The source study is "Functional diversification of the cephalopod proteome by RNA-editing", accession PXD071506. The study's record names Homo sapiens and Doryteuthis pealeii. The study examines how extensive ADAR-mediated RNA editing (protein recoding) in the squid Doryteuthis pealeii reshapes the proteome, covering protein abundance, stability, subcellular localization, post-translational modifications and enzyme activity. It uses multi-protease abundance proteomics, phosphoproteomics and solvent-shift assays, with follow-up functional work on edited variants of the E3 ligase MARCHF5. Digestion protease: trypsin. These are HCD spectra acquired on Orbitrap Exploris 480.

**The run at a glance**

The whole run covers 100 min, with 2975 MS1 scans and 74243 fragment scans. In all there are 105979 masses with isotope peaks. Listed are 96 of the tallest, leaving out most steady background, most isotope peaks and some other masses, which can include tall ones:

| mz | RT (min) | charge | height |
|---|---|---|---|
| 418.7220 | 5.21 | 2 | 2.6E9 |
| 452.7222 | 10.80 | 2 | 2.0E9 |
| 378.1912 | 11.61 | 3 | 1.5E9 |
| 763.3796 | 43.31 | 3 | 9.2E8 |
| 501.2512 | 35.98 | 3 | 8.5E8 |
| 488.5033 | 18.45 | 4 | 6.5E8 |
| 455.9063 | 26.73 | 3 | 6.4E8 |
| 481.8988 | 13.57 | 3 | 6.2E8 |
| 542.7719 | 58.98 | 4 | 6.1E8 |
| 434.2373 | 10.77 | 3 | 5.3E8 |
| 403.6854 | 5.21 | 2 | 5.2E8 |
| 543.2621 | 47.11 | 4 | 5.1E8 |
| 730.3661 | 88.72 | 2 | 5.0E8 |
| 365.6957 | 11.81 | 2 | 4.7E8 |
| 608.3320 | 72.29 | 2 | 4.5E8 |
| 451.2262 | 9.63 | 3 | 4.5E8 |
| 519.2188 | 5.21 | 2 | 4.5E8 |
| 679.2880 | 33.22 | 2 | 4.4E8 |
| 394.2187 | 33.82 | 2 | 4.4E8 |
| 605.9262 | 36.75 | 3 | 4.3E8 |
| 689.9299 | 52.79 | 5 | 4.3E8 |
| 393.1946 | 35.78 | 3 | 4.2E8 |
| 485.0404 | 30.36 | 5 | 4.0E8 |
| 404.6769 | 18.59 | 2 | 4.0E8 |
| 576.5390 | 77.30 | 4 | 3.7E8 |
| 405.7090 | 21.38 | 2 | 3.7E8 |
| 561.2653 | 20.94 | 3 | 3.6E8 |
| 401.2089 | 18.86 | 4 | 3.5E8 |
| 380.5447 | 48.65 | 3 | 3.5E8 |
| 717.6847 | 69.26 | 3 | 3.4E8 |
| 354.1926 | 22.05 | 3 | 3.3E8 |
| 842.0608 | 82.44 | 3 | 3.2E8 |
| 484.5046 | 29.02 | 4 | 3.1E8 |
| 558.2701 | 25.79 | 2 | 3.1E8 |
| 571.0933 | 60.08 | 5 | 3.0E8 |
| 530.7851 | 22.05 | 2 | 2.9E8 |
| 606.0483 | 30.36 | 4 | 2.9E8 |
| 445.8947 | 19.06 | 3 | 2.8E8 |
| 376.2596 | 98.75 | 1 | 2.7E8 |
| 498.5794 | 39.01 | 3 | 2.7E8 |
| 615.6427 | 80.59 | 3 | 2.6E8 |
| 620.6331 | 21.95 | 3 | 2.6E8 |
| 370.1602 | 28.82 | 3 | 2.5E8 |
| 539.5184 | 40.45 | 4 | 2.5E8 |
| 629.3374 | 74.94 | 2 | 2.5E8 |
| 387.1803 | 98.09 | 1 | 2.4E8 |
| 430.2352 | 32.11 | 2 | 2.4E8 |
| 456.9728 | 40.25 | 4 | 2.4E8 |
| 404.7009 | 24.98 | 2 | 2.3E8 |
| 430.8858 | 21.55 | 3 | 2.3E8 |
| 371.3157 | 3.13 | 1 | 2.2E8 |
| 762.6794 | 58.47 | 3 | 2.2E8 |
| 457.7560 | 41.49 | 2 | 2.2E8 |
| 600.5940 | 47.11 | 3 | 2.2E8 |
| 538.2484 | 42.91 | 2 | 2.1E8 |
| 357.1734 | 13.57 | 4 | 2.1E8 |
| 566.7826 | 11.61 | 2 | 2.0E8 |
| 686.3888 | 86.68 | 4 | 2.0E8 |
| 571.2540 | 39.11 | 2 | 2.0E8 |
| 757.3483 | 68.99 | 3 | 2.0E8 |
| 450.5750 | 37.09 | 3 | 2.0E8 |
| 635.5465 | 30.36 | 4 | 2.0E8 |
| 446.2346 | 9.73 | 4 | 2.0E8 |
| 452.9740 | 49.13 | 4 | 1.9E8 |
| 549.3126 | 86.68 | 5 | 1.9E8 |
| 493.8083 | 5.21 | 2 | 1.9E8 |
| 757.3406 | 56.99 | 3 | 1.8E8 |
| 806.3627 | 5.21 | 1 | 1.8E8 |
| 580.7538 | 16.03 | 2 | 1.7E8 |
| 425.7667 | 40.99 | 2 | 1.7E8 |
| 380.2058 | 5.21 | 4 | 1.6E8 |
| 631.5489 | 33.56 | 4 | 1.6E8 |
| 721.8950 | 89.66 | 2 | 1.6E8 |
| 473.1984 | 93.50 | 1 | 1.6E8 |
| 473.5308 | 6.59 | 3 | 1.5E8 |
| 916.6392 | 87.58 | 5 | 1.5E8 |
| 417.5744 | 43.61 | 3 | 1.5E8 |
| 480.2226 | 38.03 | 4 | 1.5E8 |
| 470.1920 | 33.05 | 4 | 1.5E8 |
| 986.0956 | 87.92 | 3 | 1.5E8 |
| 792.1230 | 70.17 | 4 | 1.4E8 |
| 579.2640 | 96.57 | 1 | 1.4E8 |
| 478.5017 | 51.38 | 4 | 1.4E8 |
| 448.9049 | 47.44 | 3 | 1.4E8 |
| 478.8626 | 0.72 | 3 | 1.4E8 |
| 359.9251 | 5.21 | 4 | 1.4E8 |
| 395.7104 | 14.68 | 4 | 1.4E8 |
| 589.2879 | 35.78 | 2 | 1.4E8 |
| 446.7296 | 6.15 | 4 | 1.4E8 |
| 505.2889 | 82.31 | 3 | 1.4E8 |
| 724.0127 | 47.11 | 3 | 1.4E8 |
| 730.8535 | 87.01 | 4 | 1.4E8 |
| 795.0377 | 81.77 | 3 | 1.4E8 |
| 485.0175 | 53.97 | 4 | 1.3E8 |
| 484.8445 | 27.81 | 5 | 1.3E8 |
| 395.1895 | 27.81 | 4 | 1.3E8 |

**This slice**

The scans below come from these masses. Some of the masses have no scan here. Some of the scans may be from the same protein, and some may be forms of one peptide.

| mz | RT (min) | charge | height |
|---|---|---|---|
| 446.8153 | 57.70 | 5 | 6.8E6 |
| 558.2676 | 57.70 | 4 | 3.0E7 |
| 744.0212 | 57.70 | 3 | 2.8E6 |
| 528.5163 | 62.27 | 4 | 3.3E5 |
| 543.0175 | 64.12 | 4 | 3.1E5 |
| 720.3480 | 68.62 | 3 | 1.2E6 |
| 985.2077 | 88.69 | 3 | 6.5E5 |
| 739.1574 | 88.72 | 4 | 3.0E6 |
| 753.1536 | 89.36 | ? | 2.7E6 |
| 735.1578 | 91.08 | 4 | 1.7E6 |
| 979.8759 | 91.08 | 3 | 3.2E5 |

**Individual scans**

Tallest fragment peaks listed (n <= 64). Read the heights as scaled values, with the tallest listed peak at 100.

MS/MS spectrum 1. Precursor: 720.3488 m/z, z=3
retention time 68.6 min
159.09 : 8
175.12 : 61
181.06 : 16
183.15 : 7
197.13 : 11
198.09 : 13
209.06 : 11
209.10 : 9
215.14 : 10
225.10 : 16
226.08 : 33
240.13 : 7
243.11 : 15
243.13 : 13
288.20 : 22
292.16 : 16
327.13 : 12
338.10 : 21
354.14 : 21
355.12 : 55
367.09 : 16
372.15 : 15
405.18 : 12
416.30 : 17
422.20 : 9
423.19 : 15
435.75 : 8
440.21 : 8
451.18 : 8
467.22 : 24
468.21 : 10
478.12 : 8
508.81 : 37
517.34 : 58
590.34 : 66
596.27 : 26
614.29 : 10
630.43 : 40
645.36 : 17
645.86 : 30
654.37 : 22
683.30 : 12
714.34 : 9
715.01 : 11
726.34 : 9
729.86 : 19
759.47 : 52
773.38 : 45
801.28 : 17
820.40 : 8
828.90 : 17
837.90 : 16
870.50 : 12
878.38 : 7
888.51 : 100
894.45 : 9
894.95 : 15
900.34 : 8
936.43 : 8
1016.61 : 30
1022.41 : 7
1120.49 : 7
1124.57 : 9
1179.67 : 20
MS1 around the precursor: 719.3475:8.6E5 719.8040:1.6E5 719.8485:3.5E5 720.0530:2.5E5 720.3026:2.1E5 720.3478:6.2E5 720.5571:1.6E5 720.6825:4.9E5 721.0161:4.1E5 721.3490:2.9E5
Best hit: QNELESC(+47.98)QYKEEITKLR, high, 90%
Protein: 70 kDa neurofilament protein (Q01241, Doryteuthis pealeii)
Ions assigned:
- y1, 175.12
- y2, 288.20
- y3, 416.30
- y4, 517.34
- y5, 630.43
- y6, 759.47
- y7, 888.51
- y8, 1016.61
- y8²⁺, 508.81
- y9, 1179.67
- y9²⁺, 590.34
- y10²⁺, 654.37
- y11²⁺, 729.86
- y12²⁺, 773.38
- y13²⁺, 837.90
- y14²⁺, 894.45
- b2, 243.11
- b3, 372.15
- b15²⁺, 936.43
- y7-H2O, 870.50
- y7-H2O²⁺, 435.75
- y10-H2O²⁺, 645.36
- y10-NH3²⁺, 645.86
- y13-H2O²⁺, 828.90
- b2-H2O, 225.10
- b2-NH3, 226.08
- b3-H2O, 354.14
- b3-NH3, 355.12
- b4-H2O, 467.22
- b4-NH3, 468.21
- b5-H2O, 596.27
- b6-H2O, 683.30
- prec-H2O³⁺, 714.34
- int IT-H2O, 197.13
- int IT, 215.14
- int EL, 243.13
- int YK, 292.16
- int SC(+47.98)Q, 367.09
- y14²⁺+i, 894.95

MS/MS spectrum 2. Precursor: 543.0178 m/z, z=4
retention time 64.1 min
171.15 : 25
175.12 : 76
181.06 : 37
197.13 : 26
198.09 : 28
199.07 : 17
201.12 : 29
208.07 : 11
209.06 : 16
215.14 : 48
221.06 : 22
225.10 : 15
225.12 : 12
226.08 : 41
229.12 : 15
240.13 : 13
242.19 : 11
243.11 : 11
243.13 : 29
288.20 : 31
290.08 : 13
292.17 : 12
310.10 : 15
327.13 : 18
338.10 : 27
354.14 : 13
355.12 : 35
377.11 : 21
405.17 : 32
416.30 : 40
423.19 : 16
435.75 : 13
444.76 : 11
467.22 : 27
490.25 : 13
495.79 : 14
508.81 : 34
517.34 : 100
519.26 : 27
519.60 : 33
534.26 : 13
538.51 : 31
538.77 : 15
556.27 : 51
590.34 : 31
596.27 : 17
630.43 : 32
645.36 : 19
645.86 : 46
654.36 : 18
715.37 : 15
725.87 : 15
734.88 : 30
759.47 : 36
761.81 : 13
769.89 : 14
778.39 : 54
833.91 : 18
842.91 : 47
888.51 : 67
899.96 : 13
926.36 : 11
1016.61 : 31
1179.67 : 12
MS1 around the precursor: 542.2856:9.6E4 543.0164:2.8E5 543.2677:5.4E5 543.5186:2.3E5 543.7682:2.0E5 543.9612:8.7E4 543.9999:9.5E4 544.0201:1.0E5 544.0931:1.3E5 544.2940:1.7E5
Against scan 1, the neutral mass is about 10.02 Da heavier. The peaks in common include scan 1's y4, y5, y6, y7, y8, y8²⁺, y9 and y9²⁺. Moved by the same mass, divided by the ion's charge: that scan's y11²⁺ to 734.88, y12²⁺ to 778.39, y13²⁺ to 842.91.
Best hit: QNELESC(+57.02)Q(+0.98)YKEEITKLR, high, 95%
Protein: 70 kDa neurofilament protein (Q01241, Doryteuthis pealeii)
Ions assigned:
- y1, 175.12
- y2, 288.20
- y3, 416.30
- y4, 517.34
- y5, 630.43
- y6, 759.47
- y7, 888.51
- y7²⁺, 444.76
- y8, 1016.61
- y8²⁺, 508.81
- y9, 1179.67
- y9²⁺, 590.34
- y11²⁺, 734.88
- y11³⁺, 490.25
- y12²⁺, 778.39
- y12³⁺, 519.26
- y13²⁺, 842.91
- b2, 243.11
- y7-H2O²⁺, 435.75
- y10-H2O²⁺, 645.86
- y11-H2O²⁺, 725.87
- y12-NH3²⁺, 769.89
- y13-H2O²⁺, 833.91
- b2-H2O, 225.10
- b2-NH3, 226.08
- b3-H2O, 354.14
- b3-NH3, 355.12
- b4-H2O, 467.22
- b5-H2O, 596.27
- b12-NH3²⁺, 761.81
- prec-H2O⁴⁺, 538.51
- int IT-H2O, 197.13
- int IT, 215.14
- int EL-H2O, 225.12
- int KL, 242.19
- int EL, 243.13
- int C(+57.02)Q(+0.98), 290.08
- int YK, 292.17
- int ESC(+57.02), 377.11
- y12³⁺+i, 519.60
- prec-H2O⁴⁺+i, 538.77

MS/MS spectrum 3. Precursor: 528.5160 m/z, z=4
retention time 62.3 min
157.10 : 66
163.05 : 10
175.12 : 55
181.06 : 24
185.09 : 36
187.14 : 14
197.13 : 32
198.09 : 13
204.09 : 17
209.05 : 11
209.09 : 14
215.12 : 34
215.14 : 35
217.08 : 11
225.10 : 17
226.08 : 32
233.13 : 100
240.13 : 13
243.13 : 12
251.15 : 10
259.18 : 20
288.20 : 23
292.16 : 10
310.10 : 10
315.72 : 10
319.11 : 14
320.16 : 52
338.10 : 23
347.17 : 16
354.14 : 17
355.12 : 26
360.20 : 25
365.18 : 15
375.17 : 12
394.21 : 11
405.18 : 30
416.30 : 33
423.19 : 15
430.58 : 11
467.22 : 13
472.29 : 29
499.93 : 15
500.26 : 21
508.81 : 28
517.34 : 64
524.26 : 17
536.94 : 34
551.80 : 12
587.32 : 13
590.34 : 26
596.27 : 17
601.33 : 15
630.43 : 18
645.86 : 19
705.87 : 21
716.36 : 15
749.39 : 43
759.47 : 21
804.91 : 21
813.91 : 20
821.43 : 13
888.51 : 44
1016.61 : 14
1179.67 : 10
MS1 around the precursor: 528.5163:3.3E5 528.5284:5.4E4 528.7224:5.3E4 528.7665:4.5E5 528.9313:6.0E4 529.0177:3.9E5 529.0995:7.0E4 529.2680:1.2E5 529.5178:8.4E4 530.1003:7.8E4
Against scan 1, the neutral mass is about 47.99 Da lighter. Recurring here: that scan's y4, y5, y6, y7, y8, y8²⁺, y9 and y9²⁺. Moved by the same mass, divided by the ion's charge: scan 1's y11²⁺ to 705.87, y12²⁺ to 749.39, y13²⁺ to 813.91.
Best hit: QNELESCQYKEEITKLR, very high, 99%
Protein: 70 kDa neurofilament protein (Q01241, Doryteuthis pealeii)
Ions assigned:
- y1, 175.12
- y2, 288.20
- y3, 416.30
- y4, 517.34
- y4²⁺, 259.18
- y5, 630.43
- y5²⁺, 315.72
- y6, 759.47
- y7, 888.51
- y8, 1016.61
- y8²⁺, 508.81
- y9, 1179.67
- y9²⁺, 590.34
- y11²⁺, 705.87
- y12²⁺, 749.39
- y12³⁺, 499.93
- y13²⁺, 813.91
- y10-NH3²⁺, 645.86
- y13-H2O²⁺, 804.91
- b2-H2O, 225.10
- b2-NH3, 226.08
- b3-H2O, 354.14
- b3-NH3, 355.12
- b4-H2O, 467.22
- b5-H2O, 596.27
- prec-NH3⁴⁺, 524.26
- int IT-CO, 187.14
- int IT-H2O, 197.13
- int IT, 215.14
- int ES, 217.08
- int EL, 243.13
- int YK, 292.16
- int SCQ, 319.11
- y12³⁺+i, 500.26

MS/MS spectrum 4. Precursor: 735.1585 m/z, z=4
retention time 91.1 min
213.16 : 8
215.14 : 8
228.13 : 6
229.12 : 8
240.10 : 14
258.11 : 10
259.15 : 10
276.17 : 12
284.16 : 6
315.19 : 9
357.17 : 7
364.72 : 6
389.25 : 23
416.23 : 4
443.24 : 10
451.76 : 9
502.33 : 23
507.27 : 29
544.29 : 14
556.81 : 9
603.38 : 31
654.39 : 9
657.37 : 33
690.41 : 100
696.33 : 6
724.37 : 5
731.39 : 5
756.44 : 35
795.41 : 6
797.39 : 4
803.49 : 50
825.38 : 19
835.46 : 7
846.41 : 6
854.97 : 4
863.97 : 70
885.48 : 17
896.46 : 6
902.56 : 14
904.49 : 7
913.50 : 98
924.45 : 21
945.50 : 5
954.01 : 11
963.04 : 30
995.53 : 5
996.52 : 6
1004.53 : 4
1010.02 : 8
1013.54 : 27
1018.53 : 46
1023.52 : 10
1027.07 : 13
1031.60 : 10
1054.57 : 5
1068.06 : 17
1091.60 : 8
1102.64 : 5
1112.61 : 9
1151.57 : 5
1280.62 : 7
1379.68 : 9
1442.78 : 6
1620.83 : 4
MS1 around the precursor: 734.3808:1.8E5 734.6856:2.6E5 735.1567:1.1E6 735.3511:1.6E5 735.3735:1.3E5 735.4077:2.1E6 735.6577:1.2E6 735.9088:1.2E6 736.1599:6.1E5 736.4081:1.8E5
Best hit: VGMKQIVEQVVGARPNEAEVLSTILTR, very high, 99%
Protein: 70 kDa neurofilament protein (Q01241, Doryteuthis pealeii)
Ions assigned:
- y2, 276.17
- y3, 389.25
- y4, 502.33
- y5, 603.38
- y6, 690.41
- y7, 803.49
- y8, 902.56
- y9, 1031.60
- y10, 1102.64
- y13, 1442.78
- y15²⁺, 835.46
- y16²⁺, 863.97
- y17²⁺, 913.50
- y18²⁺, 963.04
- y19²⁺, 1027.07
- y20²⁺, 1091.60
- b4, 416.23
- b5, 544.29
- b6, 657.37
- b7, 756.44
- b8, 885.48
- b8²⁺, 443.24
- b9, 1013.54
- b9²⁺, 507.27
- b10, 1112.61
- b10²⁺, 556.81
- b18²⁺, 954.01
- b19²⁺, 1018.53
- b20²⁺, 1068.06
- y16-H2O²⁺, 854.97
- y17-H2O²⁺, 904.49
- b9-H2O, 995.53
- b9-NH3, 996.52
- b18-NH3²⁺, 945.50
- b19-NH3²⁺, 1010.02
- int IV, 213.16
- int TI, 215.14
- int QV, 228.13
- int VE, 229.12
- int EQ-H2O, 240.10
- int EQ, 258.11
- int VEQ, 357.17

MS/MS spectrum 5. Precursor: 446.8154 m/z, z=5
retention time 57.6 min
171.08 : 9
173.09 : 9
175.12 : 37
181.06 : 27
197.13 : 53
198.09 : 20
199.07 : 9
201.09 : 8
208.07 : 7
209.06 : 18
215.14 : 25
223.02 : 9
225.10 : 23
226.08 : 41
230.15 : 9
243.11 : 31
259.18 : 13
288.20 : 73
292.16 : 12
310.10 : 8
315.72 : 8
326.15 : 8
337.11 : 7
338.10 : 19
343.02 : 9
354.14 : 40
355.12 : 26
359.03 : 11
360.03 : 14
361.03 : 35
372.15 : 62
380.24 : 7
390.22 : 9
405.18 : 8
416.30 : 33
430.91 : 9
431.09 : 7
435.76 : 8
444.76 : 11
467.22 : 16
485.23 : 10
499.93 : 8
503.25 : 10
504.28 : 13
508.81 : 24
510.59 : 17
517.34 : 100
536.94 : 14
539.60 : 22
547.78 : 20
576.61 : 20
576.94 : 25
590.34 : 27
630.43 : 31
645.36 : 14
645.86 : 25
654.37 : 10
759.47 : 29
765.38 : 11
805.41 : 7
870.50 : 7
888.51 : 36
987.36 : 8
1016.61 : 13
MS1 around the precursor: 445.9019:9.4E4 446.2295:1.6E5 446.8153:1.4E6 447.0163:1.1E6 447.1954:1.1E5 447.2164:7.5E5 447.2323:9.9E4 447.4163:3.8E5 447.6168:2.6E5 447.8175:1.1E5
Compared with scan 3, this peptide measures about 119.01 Da heavier. Shared peaks include scan 3's y4²⁺, y5, y5²⁺, y6, y7, y8, y8²⁺ and y9²⁺. Shifted by that mass, divided by the ion's charge: scan 3's y11²⁺ to 765.38, y12³⁺ to 539.60.
Best hit: QNELESC(+119.00)QYKEEITKLR, high, 90%
Protein: 70 kDa neurofilament protein (Q01241, Doryteuthis pealeii)
Ions assigned:
- y1, 175.12
- y2, 288.20
- y3, 416.30
- y4, 517.34
- y4²⁺, 259.18
- y5, 630.43
- y5²⁺, 315.72
- y6, 759.47
- y6²⁺, 380.24
- y7, 888.51
- y7²⁺, 444.76
- y8, 1016.61
- y8²⁺, 508.81
- y9²⁺, 590.34
- y10²⁺, 654.37
- y11²⁺, 765.38
- y11³⁺, 510.59
- y12³⁺, 539.60
- b2, 243.11
- b3, 372.15
- b4, 485.23
- y7-H2O, 870.50
- y7-H2O²⁺, 435.76
- y10-H2O²⁺, 645.36
- y10-NH3²⁺, 645.86
- b2-H2O, 225.10
- b2-NH3, 226.08
- b3-H2O, 354.14
- b3-NH3, 355.12
- b4-H2O, 467.22
- int IT-H2O, 197.13
- int IT, 215.14
- int TK, 230.15
- int YK, 292.16

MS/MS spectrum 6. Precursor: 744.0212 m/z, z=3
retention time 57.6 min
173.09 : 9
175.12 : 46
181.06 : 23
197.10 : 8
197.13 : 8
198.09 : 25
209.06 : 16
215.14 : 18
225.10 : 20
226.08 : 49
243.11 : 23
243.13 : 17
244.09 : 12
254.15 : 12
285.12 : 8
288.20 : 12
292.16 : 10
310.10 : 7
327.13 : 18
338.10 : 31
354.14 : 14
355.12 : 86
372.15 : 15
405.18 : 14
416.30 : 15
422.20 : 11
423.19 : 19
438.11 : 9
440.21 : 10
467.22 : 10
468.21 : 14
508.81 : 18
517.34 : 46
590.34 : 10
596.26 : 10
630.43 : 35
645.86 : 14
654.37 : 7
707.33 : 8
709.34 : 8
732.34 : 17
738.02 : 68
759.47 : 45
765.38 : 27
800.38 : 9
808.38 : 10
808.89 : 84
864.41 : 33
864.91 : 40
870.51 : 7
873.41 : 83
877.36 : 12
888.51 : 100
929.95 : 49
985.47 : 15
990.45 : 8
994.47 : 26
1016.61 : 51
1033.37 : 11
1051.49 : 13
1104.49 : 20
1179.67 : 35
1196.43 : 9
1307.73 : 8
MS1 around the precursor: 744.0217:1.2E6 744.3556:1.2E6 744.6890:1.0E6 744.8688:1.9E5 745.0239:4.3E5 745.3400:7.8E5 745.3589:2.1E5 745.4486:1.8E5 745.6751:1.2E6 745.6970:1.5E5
Same neutral mass as scan 5, at another charge and at about the same time. Recurring here: scan 5's y5, y6, y7, y8, y8²⁺, y9²⁺, y10²⁺ and y11²⁺.
Best hit: QNELESC(+119.00)QYKEEITKLR, high, 90%
Protein: 70 kDa neurofilament protein (Q01241, Doryteuthis pealeii)
Ions assigned:
- y1, 175.12
- y2, 288.20
- y3, 416.30
- y4, 517.34
- y5, 630.43
- y6, 759.47
- y7, 888.51
- y8, 1016.61
- y8²⁺, 508.81
- y9, 1179.67
- y9²⁺, 590.34
- y10, 1307.73
- y10²⁺, 654.37
- y11²⁺, 765.38
- y12²⁺, 808.89
- y13²⁺, 873.41
- y14²⁺, 929.95
- y15²⁺, 994.47
- y16²⁺, 1051.49
- b2, 243.11
- b3, 372.15
- y7-H2O, 870.51
- y10-NH3²⁺, 645.86
- y12-NH3²⁺, 800.38
- y13-H2O²⁺, 864.41
- y13-NH3²⁺, 864.91
- y15-H2O²⁺, 985.47
- b2-H2O, 225.10
- b2-NH3, 226.08
- b3-H2O, 354.14
- b3-NH3, 355.12
- b4-H2O, 467.22
- b4-NH3, 468.21
- b5-H2O, 596.26
- b8-H2O, 1033.37
- b9-H2O, 1196.43
- prec-H2O³⁺, 738.02
- int IT-H2O, 197.13
- int IT, 215.14
- int EL, 243.13
- int NE, 244.09
- int YK, 292.16
- int SC(+119.00)Q, 438.11

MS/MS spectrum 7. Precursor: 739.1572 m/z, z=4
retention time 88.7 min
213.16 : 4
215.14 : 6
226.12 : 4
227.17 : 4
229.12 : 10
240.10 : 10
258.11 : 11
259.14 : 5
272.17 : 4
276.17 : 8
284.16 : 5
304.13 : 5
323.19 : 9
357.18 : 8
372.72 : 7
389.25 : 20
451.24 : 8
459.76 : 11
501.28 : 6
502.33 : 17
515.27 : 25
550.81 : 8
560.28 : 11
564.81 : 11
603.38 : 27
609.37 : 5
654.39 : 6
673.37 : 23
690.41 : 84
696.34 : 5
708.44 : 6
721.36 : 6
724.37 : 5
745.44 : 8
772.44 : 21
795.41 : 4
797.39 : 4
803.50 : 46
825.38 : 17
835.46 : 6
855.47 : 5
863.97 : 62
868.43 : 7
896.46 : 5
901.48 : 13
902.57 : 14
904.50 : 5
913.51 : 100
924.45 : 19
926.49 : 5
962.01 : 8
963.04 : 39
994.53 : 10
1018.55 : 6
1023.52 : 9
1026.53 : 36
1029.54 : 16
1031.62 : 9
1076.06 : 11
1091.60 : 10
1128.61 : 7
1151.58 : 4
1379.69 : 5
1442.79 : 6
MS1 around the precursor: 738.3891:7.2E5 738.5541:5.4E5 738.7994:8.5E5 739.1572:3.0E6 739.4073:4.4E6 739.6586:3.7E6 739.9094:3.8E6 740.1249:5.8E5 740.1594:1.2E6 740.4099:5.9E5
Relative to scan 4, this peptide measures about 15.99 Da heavier. The peaks in common include that scan's y7, y8, y13, y15²⁺, y16²⁺, y17²⁺, y18²⁺ and y20²⁺. Shifted by that mass, divided by the ion's charge: that scan's b5 to 560.28, b6 to 673.37, b7 to 772.44, b8 to 901.48, b8²⁺ to 451.24.
Best hit: VGM(+15.99)KQIVEQVVGARPNEAEVLSTILTR, very high, 99%
Protein: 70 kDa neurofilament protein (Q01241, Doryteuthis pealeii)
Ions assigned:
- y2, 276.17
- y3, 389.25
- y4, 502.33
- y5, 603.38
- y6, 690.41
- y7, 803.50
- y8, 902.57
- y13, 1442.79
- y15²⁺, 835.46
- y16²⁺, 863.97
- y17²⁺, 913.51
- y18²⁺, 963.04
- y20²⁺, 1091.60
- b3, 304.13
- b5, 560.28
- b6, 673.37
- b7, 772.44
- b8, 901.48
- b8²⁺, 451.24
- b9, 1029.54
- b9²⁺, 515.27
- b10, 1128.61
- b10²⁺, 564.81
- b17²⁺, 926.49
- b18²⁺, 962.01
- b19²⁺, 1026.53
- b20²⁺, 1076.06
- y2-NH3, 259.14
- y17-H2O²⁺, 904.50
- y19-NH3²⁺, 1018.55
- b6-CH4SO, 609.37
- b7-CH4SO, 708.44
- int IV, 213.16
- int TI, 215.14
- int IL, 227.17
- int VE, 229.12
- int EQ-H2O, 240.10
- int EQ, 258.11
- int VEQ, 357.18

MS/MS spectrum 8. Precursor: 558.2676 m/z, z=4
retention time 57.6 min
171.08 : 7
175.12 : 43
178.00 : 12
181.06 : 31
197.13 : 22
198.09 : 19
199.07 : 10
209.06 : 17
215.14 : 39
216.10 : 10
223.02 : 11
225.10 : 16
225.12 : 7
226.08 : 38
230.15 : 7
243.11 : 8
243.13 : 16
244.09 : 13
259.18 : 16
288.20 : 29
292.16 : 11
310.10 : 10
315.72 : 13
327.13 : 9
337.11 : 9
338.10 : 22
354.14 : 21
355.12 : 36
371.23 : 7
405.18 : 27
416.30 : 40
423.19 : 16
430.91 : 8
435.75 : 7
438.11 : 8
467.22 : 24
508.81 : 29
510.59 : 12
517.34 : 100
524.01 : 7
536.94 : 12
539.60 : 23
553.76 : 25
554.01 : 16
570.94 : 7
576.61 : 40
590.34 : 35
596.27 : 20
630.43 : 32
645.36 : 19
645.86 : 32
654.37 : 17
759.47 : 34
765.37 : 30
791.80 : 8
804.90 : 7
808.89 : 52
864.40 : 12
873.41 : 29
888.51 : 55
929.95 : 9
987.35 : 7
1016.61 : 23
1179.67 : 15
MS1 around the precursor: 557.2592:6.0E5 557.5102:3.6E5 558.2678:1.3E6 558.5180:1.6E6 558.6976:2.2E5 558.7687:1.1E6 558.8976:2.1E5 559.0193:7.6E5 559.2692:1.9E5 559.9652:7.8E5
The same neutral mass as scan 6, at another charge and at about the same time. Shared peaks include scan 6's y8²⁺, y9, y9²⁺, y10²⁺, y11²⁺, y12²⁺, y13²⁺ and y14²⁺.
Best hit: QNELESC(+119.00)QYKEEITKLR, high, 90%
Protein: 70 kDa neurofilament protein (Q01241, Doryteuthis pealeii)
Ions assigned:
- y1, 175.12
- y2, 288.20
- y3, 416.30
- y4, 517.34
- y4²⁺, 259.18
- y5, 630.43
- y5²⁺, 315.72
- y6, 759.47
- y7, 888.51
- y8, 1016.61
- y8²⁺, 508.81
- y9, 1179.67
- y9²⁺, 590.34
- y10²⁺, 654.37
- y11²⁺, 765.37
- y11³⁺, 510.59
- y12²⁺, 808.89
- y12³⁺, 539.60
- y13²⁺, 873.41
- y14²⁺, 929.95
- b2, 243.11
- y6-H2O²⁺, 371.23
- y7-H2O²⁺, 435.75
- y10-H2O²⁺, 645.36
- y10-NH3²⁺, 645.86
- y13-H2O²⁺, 864.40
- b2-H2O, 225.10
- b2-NH3, 226.08
- b3-H2O, 354.14
- b3-NH3, 355.12
- b4-H2O, 467.22
- b5-H2O, 596.27
- b12-H2O²⁺, 791.80
- prec-H2O⁴⁺, 553.76
- prec-NH3⁴⁺, 554.01
- int IT-H2O, 197.13
- int IT, 215.14
- int NE-CO, 216.10
- int EL-H2O, 225.12
- int TK, 230.15
- int EL, 243.13
- int NE, 244.09
- int YK, 292.16
- int SC(+119.00)Q, 438.11

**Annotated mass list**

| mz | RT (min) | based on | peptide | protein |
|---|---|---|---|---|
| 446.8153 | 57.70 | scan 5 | QNELESC(+119.00)QYKEEITKLR | 70 kDa neurofilament protein (Q01241) |
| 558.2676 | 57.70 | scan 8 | QNELESC(+119.00)QYKEEITKLR | 70 kDa neurofilament protein (Q01241) |
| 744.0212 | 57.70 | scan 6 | QNELESC(+119.00)QYKEEITKLR | 70 kDa neurofilament protein (Q01241) |
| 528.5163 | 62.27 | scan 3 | QNELESCQYKEEITKLR | 70 kDa neurofilament protein (Q01241) |
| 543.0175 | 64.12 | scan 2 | QNELESC(+57.02)Q(+0.98)YKEEITKLR | 70 kDa neurofilament protein (Q01241) |
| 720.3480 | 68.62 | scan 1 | QNELESC(+47.98)QYKEEITKLR | 70 kDa neurofilament protein (Q01241) |
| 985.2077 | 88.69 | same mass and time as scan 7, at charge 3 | VGM(+15.99)KQIVEQVVGARPNEAEVLSTILTR | 70 kDa neurofilament protein (Q01241) |
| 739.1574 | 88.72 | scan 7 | VGM(+15.99)KQIVEQVVGARPNEAEVLSTILTR | 70 kDa neurofilament protein (Q01241) |
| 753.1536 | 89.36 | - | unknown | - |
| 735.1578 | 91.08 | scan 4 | VGMKQIVEQVVGARPNEAEVLSTILTR | 70 kDa neurofilament protein (Q01241) |
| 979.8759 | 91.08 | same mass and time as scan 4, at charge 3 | VGMKQIVEQVVGARPNEAEVLSTILTR | 70 kDa neurofilament protein (Q01241) |

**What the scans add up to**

- Scans 1, 2, 3, 4, 5, 6, 7 and 8: 2 peptides of 70 kDa neurofilament protein (Q01241, Doryteuthis pealeii). These scans cover residues 395-411 and 449-475 of its 615 residues.